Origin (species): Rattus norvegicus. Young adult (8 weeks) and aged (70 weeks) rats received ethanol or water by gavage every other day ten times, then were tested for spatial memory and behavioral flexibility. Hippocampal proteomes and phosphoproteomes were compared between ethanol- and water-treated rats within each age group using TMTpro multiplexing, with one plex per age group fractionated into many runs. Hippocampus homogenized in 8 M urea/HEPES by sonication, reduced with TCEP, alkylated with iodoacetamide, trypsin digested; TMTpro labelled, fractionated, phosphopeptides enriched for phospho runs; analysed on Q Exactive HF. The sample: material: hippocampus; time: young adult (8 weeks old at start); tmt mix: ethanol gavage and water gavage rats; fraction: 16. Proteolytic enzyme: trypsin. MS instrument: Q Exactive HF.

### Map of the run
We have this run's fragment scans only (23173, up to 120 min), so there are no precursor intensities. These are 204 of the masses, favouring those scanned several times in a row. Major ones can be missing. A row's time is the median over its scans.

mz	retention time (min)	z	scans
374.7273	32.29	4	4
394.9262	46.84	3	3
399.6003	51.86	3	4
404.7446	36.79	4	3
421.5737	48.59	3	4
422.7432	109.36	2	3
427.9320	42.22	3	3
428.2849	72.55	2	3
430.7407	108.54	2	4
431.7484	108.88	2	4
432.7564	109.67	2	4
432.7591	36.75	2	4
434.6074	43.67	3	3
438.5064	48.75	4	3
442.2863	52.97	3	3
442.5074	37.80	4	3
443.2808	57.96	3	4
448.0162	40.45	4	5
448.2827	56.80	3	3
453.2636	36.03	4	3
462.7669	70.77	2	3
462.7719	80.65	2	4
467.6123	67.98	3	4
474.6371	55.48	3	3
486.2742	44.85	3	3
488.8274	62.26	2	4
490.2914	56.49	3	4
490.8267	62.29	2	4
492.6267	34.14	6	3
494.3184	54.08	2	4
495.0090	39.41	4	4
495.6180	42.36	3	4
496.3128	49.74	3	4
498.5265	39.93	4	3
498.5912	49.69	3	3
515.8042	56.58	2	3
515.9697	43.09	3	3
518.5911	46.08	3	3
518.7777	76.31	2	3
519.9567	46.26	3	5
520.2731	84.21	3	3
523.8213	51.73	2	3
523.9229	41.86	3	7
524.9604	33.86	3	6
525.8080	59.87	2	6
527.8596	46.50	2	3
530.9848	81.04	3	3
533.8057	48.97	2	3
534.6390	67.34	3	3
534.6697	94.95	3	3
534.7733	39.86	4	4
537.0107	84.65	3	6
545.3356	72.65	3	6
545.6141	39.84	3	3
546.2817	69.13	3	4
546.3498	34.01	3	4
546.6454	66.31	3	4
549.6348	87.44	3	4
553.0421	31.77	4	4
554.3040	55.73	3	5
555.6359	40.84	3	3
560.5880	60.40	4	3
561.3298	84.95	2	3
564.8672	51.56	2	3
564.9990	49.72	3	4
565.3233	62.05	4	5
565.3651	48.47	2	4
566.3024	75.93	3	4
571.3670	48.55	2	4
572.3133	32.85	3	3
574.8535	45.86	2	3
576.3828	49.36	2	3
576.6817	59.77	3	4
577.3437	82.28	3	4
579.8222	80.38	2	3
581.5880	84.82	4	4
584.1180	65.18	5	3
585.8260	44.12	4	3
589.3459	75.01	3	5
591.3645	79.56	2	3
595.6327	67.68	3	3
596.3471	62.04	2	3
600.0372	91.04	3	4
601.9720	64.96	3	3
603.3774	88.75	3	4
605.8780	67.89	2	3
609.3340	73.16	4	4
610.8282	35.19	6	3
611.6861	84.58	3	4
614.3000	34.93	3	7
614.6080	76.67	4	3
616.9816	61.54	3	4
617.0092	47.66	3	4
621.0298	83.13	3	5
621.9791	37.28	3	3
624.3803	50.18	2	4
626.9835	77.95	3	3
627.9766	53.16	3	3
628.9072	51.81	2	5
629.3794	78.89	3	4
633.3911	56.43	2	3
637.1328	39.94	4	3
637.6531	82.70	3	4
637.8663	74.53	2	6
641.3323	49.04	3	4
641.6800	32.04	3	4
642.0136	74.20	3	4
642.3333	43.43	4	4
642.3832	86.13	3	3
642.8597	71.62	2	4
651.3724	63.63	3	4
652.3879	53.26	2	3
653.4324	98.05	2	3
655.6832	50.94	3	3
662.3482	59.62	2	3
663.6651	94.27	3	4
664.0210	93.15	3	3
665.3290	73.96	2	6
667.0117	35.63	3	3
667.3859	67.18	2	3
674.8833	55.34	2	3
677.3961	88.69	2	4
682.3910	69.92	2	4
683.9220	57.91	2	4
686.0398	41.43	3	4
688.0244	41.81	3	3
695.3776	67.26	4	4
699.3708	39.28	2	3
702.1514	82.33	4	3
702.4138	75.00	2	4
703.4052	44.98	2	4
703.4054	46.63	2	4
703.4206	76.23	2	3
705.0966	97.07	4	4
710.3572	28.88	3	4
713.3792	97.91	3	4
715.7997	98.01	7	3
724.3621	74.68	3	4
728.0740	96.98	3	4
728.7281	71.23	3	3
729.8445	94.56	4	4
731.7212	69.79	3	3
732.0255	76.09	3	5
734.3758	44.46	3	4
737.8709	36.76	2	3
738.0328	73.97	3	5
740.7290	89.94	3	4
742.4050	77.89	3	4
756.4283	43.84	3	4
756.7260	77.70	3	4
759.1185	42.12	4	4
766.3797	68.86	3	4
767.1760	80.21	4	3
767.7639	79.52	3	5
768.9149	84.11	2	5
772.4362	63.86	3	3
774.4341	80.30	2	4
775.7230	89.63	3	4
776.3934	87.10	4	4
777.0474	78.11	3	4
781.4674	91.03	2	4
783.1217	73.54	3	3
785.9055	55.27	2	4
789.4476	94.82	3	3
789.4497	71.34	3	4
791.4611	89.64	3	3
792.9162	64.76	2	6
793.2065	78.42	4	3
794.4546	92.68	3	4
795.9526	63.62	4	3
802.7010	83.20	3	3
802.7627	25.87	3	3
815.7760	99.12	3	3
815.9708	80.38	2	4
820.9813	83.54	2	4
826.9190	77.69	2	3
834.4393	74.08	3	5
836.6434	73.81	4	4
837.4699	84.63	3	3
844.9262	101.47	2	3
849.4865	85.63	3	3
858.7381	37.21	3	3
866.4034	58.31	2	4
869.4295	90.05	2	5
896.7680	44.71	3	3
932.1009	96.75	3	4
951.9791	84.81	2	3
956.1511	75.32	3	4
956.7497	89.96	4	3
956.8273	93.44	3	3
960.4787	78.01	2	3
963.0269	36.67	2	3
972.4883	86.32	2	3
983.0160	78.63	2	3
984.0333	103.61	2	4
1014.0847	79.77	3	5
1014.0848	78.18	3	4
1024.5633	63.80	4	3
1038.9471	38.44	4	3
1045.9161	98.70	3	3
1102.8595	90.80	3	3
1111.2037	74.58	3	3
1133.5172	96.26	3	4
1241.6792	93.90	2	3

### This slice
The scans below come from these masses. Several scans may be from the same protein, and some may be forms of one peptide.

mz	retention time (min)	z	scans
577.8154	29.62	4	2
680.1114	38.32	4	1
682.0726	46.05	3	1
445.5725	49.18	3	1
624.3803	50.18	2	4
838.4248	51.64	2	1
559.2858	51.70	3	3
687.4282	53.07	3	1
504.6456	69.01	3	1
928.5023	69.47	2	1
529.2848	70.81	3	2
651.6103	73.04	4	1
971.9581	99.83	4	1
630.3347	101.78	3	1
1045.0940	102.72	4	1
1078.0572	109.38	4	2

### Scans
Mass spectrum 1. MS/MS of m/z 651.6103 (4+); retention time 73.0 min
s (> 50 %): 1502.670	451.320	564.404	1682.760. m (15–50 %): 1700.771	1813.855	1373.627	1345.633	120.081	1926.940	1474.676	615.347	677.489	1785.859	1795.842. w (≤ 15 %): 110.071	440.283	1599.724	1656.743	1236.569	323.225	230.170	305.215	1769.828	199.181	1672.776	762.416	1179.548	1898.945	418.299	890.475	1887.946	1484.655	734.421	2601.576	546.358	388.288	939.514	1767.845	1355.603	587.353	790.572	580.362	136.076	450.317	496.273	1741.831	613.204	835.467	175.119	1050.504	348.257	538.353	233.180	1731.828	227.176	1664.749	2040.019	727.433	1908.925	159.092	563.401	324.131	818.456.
Assignments: 110.07 (imm H) | 120.08 (imm F) | 136.08 (imm Y) | 199.18 (internal LL-28) | 227.18 (internal LL) | 305.22 (intact tag) | 324.13 (internal EGH) | 451.32 (y1) | 564.40 (y2) | 587.35 (a2) | 615.35 (b2) | 677.49 (y3) | 734.42 (a3) | 762.42 (b3) | 790.57 (y4) | 890.48 (b4) | 1050.50 (b5) | 1179.55 (b6) | 1236.57 (b7) | 1345.63 (a8) | 1373.63 (b8) | 1474.68 (a9) | 1484.66 (b9-18) | 1502.67 (b9) | 1599.72 (b10) | 1672.78 (a11) | 1682.76 (b11-18) | 1700.77 (b11) | 1785.86 (a12) | 1795.84 (b12-18) | 1813.86 (b12) | 1898.95 (a13) | 1908.93 (b13-18) | 1926.94 (b13) | 2040.02 (b14)
Sequence: (tmtpro)-FYFQC(cam)EGHEPTLLLIK(tmtpro) (0.99)

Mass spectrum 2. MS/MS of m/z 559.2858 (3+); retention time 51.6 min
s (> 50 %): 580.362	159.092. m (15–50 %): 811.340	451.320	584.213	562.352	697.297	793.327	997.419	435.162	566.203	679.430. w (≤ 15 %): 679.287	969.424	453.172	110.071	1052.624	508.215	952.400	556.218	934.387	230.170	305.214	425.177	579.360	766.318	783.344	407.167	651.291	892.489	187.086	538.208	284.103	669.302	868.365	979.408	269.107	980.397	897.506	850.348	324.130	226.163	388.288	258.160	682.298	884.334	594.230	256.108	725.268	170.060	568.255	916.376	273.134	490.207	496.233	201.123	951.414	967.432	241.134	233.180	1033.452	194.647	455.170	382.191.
Assignments: 110.07 (imm H) | 159.09 (imm W) | 226.16 (y1^2) | 269.11 (internal HM) | 305.21 (intact tag) | 324.13 (internal GEH) | 382.19 (internal HMI) | 425.18 (a4) | 435.16 (b4-18) | 451.32 (y1) | 453.17 (b4) | 455.17 (internal GEHM) | 490.21 (b8-18^2) | 496.23 (internal HMIN) | 556.22 (a5) | 562.35 (y2-18) | 566.20 (b5-18) | 580.36 (y2) | 584.21 (b5) | 669.30 (a6) | 679.29 (b6-18) | 679.43 (y3) | 697.30 (b6) | 783.34 (a7) | 793.33 (b7-18) | 811.34 (b7) | 969.42 (a8) | 979.41 (b8-18) | 980.40 (b8-17) | 997.42 (b8)
Sequence: EGEHMINWVEK(tmtpro) (0.99)

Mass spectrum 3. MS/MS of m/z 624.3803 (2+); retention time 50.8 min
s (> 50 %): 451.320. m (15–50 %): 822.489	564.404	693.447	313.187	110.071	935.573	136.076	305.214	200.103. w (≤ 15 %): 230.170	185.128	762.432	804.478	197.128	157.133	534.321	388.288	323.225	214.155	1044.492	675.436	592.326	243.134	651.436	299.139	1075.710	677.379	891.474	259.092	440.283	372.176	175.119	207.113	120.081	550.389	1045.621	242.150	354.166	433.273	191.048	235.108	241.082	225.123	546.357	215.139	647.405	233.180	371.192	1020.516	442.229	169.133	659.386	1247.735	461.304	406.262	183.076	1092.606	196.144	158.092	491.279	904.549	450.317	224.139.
Assignments: 157.13 (a2) | 185.13 (b2) | 200.10 (internal AQ) | 214.16 (internal QL-28) | 215.14 (internal LE-28) | 225.12 (internal LE-18) | 241.08 (internal EE-18) | 242.15 (internal QL) | 243.13 (internal LE) | 259.09 (internal EE) | 305.21 (intact tag) | 313.19 (b3) | 354.17 (internal LEE-18) | 371.19 (internal QLE) | 372.18 (internal LEE) | 442.23 (internal AQLE) | 451.32 (y1) | 564.40 (y2) | 675.44 (y3-18) | 693.45 (y3) | 804.48 (y4-18) | 822.49 (y4) | 935.57 (y5) | 1045.62 (y6-18)
Sequence: IAQLEEIK(tmtpro) (0.99)

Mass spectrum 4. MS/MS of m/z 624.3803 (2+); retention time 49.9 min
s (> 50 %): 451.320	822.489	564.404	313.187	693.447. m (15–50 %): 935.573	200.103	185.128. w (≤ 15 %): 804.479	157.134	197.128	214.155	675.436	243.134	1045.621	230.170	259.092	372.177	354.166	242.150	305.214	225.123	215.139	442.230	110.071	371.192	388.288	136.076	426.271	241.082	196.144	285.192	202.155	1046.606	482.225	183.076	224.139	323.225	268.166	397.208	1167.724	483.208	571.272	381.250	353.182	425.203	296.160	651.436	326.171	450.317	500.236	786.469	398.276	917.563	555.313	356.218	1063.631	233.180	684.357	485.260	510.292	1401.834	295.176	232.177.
Same precursor as scan 3. Shared peaks include scan 3's b2, b3, y1, y2, y3, y4 and y5.
Assignments: 157.13 (a2) | 185.13 (b2) | 200.10 (internal AQ) | 214.16 (internal QL-28) | 215.14 (internal LE-28) | 225.12 (internal LE-18) | 241.08 (internal EE-18) | 242.15 (internal QL) | 243.13 (internal LE) | 259.09 (internal EE) | 285.19 (a3) | 295.18 (b3-18) | 296.16 (b3-17) | 305.21 (intact tag) | 313.19 (b3) | 353.18 (internal QLE-18) | 354.17 (internal LEE-18) | 371.19 (internal QLE) | 372.18 (internal LEE) | 398.28 (a4) | 426.27 (b4) | 442.23 (internal AQLE) | 451.32 (y1) | 485.26 (internal LEEI) | 500.24 (internal QLEE) | 555.31 (b5) | 564.40 (y2) | 675.44 (y3-18) | 684.36 (b6) | 693.45 (y3) | 804.48 (y4-18) | 822.49 (y4) | 917.56 (y5-18) | 935.57 (y5) | 1045.62 (y6-18) | 1046.61 (y6-17) | 1063.63 (y6)
Sequence: IAQLEEIK(tmtpro) (0.99)

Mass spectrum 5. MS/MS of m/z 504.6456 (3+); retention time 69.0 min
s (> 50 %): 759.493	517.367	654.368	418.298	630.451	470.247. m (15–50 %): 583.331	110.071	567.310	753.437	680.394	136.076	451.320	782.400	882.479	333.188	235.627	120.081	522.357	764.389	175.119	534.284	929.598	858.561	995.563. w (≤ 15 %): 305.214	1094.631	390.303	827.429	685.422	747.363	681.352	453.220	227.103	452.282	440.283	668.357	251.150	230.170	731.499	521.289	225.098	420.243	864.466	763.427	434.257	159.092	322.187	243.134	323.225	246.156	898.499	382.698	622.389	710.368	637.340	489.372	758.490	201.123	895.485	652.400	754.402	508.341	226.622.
Assignments: 110.07 (imm H) | 175.12 (y1) | 225.10 (internal HS) | 226.62 (y4-18^2) | 235.63 (y4^2) | 243.13 (internal LE) | 246.16 (y2) | 251.15 (internal LH) | 305.21 (intact tag) | 322.19 (internal ALH) | 333.19 (y3) | 390.30 (a1) | 418.30 (b1) | 453.22 (y4-17) | 470.25 (y4) | 489.37 (a2) | 517.37 (b2) | 583.33 (y5) | 630.45 (b3) | 637.34 (y6-17) | 654.37 (y6) | 731.50 (a4) | 753.44 (y7) | 759.49 (b4) | 858.56 (b5) | 864.47 (y8-18) | 882.48 (y8) | 929.60 (b6) | 995.56 (y9) | 1094.63 (y10)
Sequence: (tmtpro)-IVLEVALHSAR (0.99)

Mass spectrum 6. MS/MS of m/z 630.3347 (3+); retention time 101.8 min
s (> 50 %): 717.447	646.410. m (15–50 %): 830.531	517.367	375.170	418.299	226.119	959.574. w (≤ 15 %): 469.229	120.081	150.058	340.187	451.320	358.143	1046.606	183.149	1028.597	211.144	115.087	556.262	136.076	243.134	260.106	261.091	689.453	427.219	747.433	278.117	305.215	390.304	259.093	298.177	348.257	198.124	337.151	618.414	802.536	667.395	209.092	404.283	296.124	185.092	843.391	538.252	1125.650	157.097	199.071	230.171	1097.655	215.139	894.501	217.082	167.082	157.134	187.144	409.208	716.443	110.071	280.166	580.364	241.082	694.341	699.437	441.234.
Assignments: 150.06 (y1) | 157.10 (internal SP-28) | 167.08 (internal SP-18) | 183.15 (internal PL-28) | 185.09 (internal SP) | 198.12 (internal PQ-28) | 199.07 (internal ES-18) | 211.14 (internal PL) | 215.14 (internal LE-28) | 217.08 (internal ES) | 226.12 (internal PQ) | 241.08 (internal EE-18) | 243.13 (internal LE) | 259.09 (internal EE) | 260.11 (y2-18) | 261.09 (y2-17) | 278.12 (y2) | 280.17 (internal SPL-18) | 298.18 (internal SPL) | 305.22 (intact tag) | 340.19 (internal PLE) | 358.14 (y3-17) | 375.17 (y3) | 390.30 (a1) | 418.30 (b1) | 427.22 (internal LESP) | 469.23 (internal PLEE) | 517.37 (b2) | 618.41 (a3) | 646.41 (b3) | 689.45 (a4) | 694.34 (internal PLEEPQ) | 699.44 (b4-18) | 717.45 (b4) | 802.54 (a5) | 830.53 (b5) | 843.39 (y7) | 959.57 (b6) | 1028.60 (b7-18) | 1046.61 (b7) | 1125.65 (b8-18)
Sequence: (tmtpro)-LVEALESPLEEPQM (0.99)

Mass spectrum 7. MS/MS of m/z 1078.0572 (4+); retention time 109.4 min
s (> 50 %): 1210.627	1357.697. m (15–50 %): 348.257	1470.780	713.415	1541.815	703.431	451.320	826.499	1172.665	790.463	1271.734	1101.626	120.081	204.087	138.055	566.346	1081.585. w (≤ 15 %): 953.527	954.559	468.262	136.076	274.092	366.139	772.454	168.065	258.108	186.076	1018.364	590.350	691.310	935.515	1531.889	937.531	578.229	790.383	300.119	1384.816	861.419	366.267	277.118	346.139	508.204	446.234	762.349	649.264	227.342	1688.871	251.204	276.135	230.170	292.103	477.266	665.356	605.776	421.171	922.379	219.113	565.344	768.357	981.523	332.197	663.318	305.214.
Assignments: 120.08 (imm F) | 136.08 (imm Y) | 219.11 (internal AF) | 258.11 (internal QE) | 276.14 (internal FQ) | 277.12 (internal EF) | 300.12 (internal PDS) | 305.21 (intact tag) | 332.20 (internal FLA) | 421.17 (internal YQE) | 451.32 (y1) | 477.27 (b2) | 508.20 (internal SYQE) | 566.35 (y2) | 578.23 (internal PDSMF) | 590.35 (b3) | 691.31 (internal PDSMFI) | 703.43 (b4) | 713.42 (y3) | 772.45 (b5-18) | 790.46 (b5) | 826.50 (y4) | 935.52 (b6-18) | 937.53 (y5-17) | 953.53 (b6) | 954.56 (y5) | 981.52 (y14^2) | 1081.59 (b7) | 1101.63 (y6) | 1172.67 (y7) | 1210.63 (b8) | 1271.73 (y8) | 1357.70 (b9) | 1384.82 (y9) | 1470.78 (b10) | 1531.89 (y10) | 1541.82 (b11) | 1688.87 (b12)
Sequence: (tmtpro)-DGLISYQEFLAFESVLC(cam)APDSMFIVAFQLFDK(tmtpro) (0.99)

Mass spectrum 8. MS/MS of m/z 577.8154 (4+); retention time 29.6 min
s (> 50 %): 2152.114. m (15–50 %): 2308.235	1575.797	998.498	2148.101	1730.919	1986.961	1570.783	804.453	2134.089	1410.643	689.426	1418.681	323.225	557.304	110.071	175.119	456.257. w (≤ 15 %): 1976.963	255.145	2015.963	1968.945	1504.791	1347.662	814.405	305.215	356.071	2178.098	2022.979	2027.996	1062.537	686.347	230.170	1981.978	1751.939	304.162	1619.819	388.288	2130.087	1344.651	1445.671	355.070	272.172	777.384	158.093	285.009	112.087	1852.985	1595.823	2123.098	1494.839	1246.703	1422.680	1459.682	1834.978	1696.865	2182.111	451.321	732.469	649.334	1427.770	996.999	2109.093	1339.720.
Assignments: 112.09 (imm R-17) | 158.09 (y1-17) | 175.12 (y1) | 255.15 (y2-17) | 272.17 (y2) | 305.22 (intact tag) | 456.26 (y4) | 557.30 (y5) | 686.35 (y6) | 689.43 (b3) | 804.45 (b4) | 814.41 (y7) | 1062.54 (b6) | 1246.70 (y8) | 1494.84 (b7) | 1504.79 (y10) | 1619.82 (y11) | 1751.94 (b9) | 1834.98 (b10-18) | 1852.99 (b10) | 2308.24 (precursor)
Sequence: (tmtpro)-RLDDEEK(tmtpro)QETPSPR (0.99)

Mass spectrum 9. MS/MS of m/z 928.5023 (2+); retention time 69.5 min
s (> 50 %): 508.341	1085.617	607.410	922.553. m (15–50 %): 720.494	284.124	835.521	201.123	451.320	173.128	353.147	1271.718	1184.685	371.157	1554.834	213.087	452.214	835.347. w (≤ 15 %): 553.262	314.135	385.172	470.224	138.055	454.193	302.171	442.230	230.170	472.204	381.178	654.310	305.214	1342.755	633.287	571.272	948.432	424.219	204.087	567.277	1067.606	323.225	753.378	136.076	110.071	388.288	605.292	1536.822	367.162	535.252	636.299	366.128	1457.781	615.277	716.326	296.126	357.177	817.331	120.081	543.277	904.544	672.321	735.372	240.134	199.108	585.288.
Assignments: 136.08 (imm Y) | 173.13 (a2) | 199.11 (internal TP) | 201.12 (b2) | 213.09 (internal PD) | 284.12 (internal PDA) | 296.13 (internal TPD-18) | 302.17 (b3) | 305.21 (intact tag) | 314.14 (internal TPD) | 366.13 (internal YSD) | 371.16 (internal PDAS) | 385.17 (internal TPDA) | 451.32 (y1) | 470.22 (internal PDASV) | 508.34 (y2) | 567.28 (b6-18) | 585.29 (b6) | 607.41 (y3) | 633.29 (internal PDASVY) | 654.31 (b7-18) | 672.32 (b7) | 720.49 (y4) | 753.38 (b8-18) | 835.52 (y5) | 904.54 (y6-18) | 922.55 (y6) | 1067.61 (y7-18) | 1085.62 (y7) | 1184.69 (y8) | 1271.72 (y9) | 1342.76 (y10) | 1457.78 (y11) | 1536.82 (y12-18) | 1554.83 (y12)
Sequence: TVTPDASVYSDIVGK(tmtpro) (0.99)

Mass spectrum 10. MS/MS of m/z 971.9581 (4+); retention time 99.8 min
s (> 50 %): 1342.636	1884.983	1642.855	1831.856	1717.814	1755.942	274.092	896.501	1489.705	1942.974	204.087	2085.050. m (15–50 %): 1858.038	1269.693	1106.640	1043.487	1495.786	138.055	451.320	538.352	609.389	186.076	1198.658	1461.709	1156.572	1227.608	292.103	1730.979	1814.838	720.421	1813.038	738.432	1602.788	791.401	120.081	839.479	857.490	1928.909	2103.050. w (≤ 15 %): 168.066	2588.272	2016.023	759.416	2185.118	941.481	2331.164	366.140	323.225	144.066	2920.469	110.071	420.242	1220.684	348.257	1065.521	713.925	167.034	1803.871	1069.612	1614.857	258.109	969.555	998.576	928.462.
Assignments: nothing assigned
Sequence: none found

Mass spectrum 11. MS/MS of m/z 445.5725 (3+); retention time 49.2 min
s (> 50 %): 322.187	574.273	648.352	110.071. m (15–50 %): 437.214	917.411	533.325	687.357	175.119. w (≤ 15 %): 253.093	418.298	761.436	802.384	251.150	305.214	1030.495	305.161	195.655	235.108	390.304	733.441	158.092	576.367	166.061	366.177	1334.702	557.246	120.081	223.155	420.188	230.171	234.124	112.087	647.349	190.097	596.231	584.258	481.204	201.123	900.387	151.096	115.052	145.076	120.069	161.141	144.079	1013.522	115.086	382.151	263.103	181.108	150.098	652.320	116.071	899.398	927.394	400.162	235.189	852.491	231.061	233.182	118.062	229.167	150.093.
Assignments: 110.07 (imm H) | 112.09 (imm R-17) | 120.08 (imm F) | 158.09 (y1-17) | 175.12 (y1) | 223.16 (internal LH-28) | 231.06 (internal DD) | 235.11 (internal DF-28) | 251.15 (internal LH) | 253.09 (internal HD) | 263.10 (internal DF) | 305.16 (y2-17) | 305.21 (intact tag) | 322.19 (y2) | 366.18 (internal DLH) | 390.30 (a1) | 400.16 (internal HDF) | 418.30 (b1) | 420.19 (y3-17) | 437.21 (y3) | 481.20 (internal DDLH) | 533.33 (b2) | 557.25 (y4-17) | 574.27 (y4) | 648.35 (b3) | 687.36 (y5) | 733.44 (a4) | 761.44 (b4) | 802.38 (y6) | 899.40 (y7-18) | 900.39 (y7-17) | 917.41 (y7) | 1013.52 (b6) | 1334.70 (precursor)
Sequence: (tmtpro)-IDDLHDFR (0.99)

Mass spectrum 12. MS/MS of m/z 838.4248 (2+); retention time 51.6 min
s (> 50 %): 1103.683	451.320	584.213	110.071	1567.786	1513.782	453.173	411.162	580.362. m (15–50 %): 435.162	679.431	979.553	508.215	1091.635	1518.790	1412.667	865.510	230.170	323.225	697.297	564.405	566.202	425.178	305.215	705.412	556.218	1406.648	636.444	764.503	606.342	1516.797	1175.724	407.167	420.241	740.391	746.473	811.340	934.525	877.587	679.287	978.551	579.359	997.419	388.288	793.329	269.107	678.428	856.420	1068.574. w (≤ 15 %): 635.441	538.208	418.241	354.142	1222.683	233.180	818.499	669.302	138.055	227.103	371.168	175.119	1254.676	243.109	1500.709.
Same neutral mass as scan 2, at another charge and at about the same time. Recurring here: that scan's b4, b5, b6, b7, b8, y1, y2 and y3.
Assignments: 110.07 (imm H) | 305.22 (intact tag) | 425.18 (a4) | 435.16 (b4-18) | 451.32 (y1) | 453.17 (b4) | 556.22 (a5) | 566.20 (b5-18) | 580.36 (y2) | 584.21 (b5) | 669.30 (a6) | 679.29 (b6-18) | 679.43 (y3) | 697.30 (b6) | 793.33 (b7-18) | 811.34 (b7) | 865.51 (y4) | 979.55 (y5) | 997.42 (b8)
Sequence: EGEHMINWVEK(tmtpro) (0.99)

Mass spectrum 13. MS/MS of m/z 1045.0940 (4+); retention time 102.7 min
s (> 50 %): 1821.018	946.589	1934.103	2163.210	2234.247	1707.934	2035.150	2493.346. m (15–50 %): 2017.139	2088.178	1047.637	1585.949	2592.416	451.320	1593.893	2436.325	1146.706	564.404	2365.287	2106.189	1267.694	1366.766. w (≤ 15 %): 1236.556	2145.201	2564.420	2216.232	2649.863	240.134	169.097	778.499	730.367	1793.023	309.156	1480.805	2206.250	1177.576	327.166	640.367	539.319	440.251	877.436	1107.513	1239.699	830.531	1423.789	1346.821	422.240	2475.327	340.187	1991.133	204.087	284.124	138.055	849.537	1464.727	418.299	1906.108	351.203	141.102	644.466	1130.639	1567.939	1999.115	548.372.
Assignments: 141.10 (internal PA-28) | 169.10 (internal PA) | 240.13 (internal PAA) | 284.12 (internal PAD) | 327.17 (internal PAAS) | 418.30 (b1) | 440.25 (internal PAASL) | 451.32 (y1) | 539.32 (internal PAASLV) | 564.40 (y2) | 644.47 (b3) | 778.50 (y4) | 830.53 (b5) | 849.54 (y5) | 946.59 (y6) | 1047.64 (y7) | 1130.64 (b8) | 1146.71 (y8) | 1239.70 (a9) | 1267.69 (b9) | 1346.82 (y10) | 1366.77 (b10) | 1423.79 (b11) | 1480.81 (b12) | 1567.94 (y13-18) | 1585.95 (y13) | 1593.89 (b13) | 1707.93 (b14) | 1793.02 (a15) | 1821.02 (b15) | 1906.11 (a16) | 1934.10 (b16) | 2017.14 (b17-18) | 2035.15 (b17) | 2088.18 (b18-18) | 2106.19 (b18) | 2145.20 (b19-18) | 2163.21 (b19) | 2206.25 (a20) | 2216.23 (b20-18) | 2234.25 (b20) | 2365.29 (b21) | 2436.33 (b22) | 2475.33 (b23-18) | 2493.35 (b23) | 2564.42 (a24) | 2592.42 (b24)
Sequence: (tmtpro)-LLLADENGHVGGINLLTAGAMAGVPAASLVTPADVIK(tmtpro) (0.99)

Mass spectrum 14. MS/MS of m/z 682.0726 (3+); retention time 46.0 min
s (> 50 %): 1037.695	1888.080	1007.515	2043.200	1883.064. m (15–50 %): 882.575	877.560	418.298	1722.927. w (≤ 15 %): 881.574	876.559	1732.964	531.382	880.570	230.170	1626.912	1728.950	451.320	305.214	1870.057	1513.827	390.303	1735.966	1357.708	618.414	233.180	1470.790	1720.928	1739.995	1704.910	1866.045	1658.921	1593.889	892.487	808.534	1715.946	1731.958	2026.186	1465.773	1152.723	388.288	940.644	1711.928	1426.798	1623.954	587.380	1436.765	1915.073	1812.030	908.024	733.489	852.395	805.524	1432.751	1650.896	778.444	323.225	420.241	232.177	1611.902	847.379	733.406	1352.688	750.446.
Assignments: 305.21 (intact tag) | 390.30 (a1) | 418.30 (b1) | 451.32 (y1) | 531.38 (b2) | 587.38 (internal PGK(tmtpro)) | 618.41 (b3) | 750.45 (a4) | 778.44 (b4) | 892.49 (b5) | 940.64 (y3) | 1007.52 (b6) | 1037.70 (y4) | 1152.72 (y5) | 1426.80 (y7) | 1513.83 (y8) | 1593.89 (b9) | 1626.91 (y9)
Sequence: (tmtpro)-ILSC(cam)NDPGK(tmtpro)K(tmtpro) (0.99)

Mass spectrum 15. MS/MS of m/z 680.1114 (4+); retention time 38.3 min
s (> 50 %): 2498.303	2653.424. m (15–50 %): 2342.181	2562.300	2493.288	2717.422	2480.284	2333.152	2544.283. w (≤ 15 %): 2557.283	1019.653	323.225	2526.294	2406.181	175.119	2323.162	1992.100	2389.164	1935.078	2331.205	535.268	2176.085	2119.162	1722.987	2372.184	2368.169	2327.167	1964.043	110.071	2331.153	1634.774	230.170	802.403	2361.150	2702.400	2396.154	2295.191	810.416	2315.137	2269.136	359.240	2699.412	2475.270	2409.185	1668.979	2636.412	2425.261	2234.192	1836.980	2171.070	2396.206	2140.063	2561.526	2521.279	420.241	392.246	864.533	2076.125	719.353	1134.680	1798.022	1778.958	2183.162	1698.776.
Assignments: nothing assigned
Sequence: not identified

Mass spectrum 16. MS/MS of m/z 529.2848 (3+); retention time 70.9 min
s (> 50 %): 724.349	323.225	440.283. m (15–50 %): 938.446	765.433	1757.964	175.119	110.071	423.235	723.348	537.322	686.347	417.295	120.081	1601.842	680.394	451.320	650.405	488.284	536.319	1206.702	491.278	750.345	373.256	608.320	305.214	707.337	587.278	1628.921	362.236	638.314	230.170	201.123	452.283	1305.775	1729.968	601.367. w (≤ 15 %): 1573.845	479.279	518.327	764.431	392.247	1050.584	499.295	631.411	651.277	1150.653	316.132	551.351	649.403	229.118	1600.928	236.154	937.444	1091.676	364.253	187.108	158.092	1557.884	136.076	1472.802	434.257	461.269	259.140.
Assignments: 120.08 (imm F) | 158.09 (y1-17) | 175.12 (y1) | 259.14 (y2-17) | 305.21 (intact tag) | 364.25 (a1) | 392.25 (b1) | 423.24 (y3) | 461.27 (b2-18) | 479.28 (b2) | 536.32 (y4) | 608.32 (b3) | 649.40 (y5) | 723.35 (b4) | 764.43 (y6) | 937.44 (b6)
Sequence: (tmtpro)-SSEDVDIIFTR (0.99)

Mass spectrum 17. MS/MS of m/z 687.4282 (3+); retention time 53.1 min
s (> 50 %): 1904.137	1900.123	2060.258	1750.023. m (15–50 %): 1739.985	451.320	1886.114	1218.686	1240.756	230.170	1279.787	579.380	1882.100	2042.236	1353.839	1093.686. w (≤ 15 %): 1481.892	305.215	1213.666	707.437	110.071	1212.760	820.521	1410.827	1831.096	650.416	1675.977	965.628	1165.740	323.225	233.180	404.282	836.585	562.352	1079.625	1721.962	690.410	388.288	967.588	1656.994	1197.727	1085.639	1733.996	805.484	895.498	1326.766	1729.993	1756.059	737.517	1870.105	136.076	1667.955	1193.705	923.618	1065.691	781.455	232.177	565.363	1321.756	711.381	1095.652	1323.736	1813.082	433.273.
Assignments: 305.22 (intact tag) | 404.28 (b1) | 451.32 (y1) | 562.35 (y2-17) | 579.38 (y2) | 690.41 (y3-17) | 707.44 (y3) | 805.48 (b8^2) | 820.52 (y4) | 836.59 (b2) | 965.63 (b3) | 967.59 (y5) | 1065.69 (a4) | 1093.69 (b4) | 1095.65 (y6) | 1212.76 (a5) | 1240.76 (b5) | 1353.84 (b6) | 1481.89 (b7) | 1656.99 (y8) | 2060.26 (precursor)
Sequence: (tmtpro)-VK(tmtpro)EQFLQQK(tmtpro) (0.99)

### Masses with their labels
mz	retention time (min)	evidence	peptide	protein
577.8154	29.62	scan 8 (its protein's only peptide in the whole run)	(tmtpro)-RLDDEEK(tmtpro)QETPSPR	Reps2 (rests on one peptide)
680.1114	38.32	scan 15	unlabelled	-
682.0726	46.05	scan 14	(tmtpro)-ILSC(cam)NDPGK(tmtpro)K(tmtpro)	Tbc1d24
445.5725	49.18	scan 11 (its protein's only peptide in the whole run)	(tmtpro)-IDDLHDFR	Homer2 (rests on one peptide)
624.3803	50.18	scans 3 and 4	IAQLEEIK(tmtpro)	Atp5pb
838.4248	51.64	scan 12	EGEHMINWVEK(tmtpro)	Atp5pb
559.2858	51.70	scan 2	EGEHMINWVEK(tmtpro)	Atp5pb
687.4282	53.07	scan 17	(tmtpro)-VK(tmtpro)EQFLQQK(tmtpro)	Golga3
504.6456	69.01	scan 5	(tmtpro)-IVLEVALHSAR	Golga3
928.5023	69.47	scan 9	TVTPDASVYSDIVGK(tmtpro)	Tbc1d24
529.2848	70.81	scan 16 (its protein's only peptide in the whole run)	(tmtpro)-SSEDVDIIFTR	Rapgef4 (rests on one peptide)
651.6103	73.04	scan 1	(tmtpro)-FYFQC(cam)EGHEPTLLLIK(tmtpro)	Tbc1d24
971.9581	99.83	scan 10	unlabelled	-
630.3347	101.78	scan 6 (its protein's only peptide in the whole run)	(tmtpro)-LVEALESPLEEPQM	Champ1 (rests on one peptide)
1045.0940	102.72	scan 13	(tmtpro)-LLLADENGHVGGINLLTAGAMAGVPAASLVTPADVIK(tmtpro)	Slc25a12
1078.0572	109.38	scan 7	(tmtpro)-DGLISYQEFLAFESVLC(cam)APDSMFIVAFQLFDK(tmtpro)	Slc25a12

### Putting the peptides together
- Scans 1, 9 and 14: 3 peptides of TBC1 domain family member 24 (Tbc1d24, A0A0G2K5B0). These scans cover residues 66-80, 158-167 and 382-397 of its 562 residues.
- Scans 2, 3, 4 and 12: 2 peptides of ATP synthase peripheral stalk subunit b, mitochondrial (Atp5pb, P19511). These scans cover residues 132-139 and 211-221 of its 256 residues.
- Scans 5 and 17: 2 peptides of Golgin A3 (Golga3, D3ZLD5). These scans cover residues 772-782 and 837-845 of its 1487 residues.
- Scans 7 and 13: 2 peptides of Electrogenic aspartate/glutamate antiporter SLC25A12, mitochondrial (Slc25a12, F1LX07). These scans cover residues 69-100 and 506-542 of its 676 residues.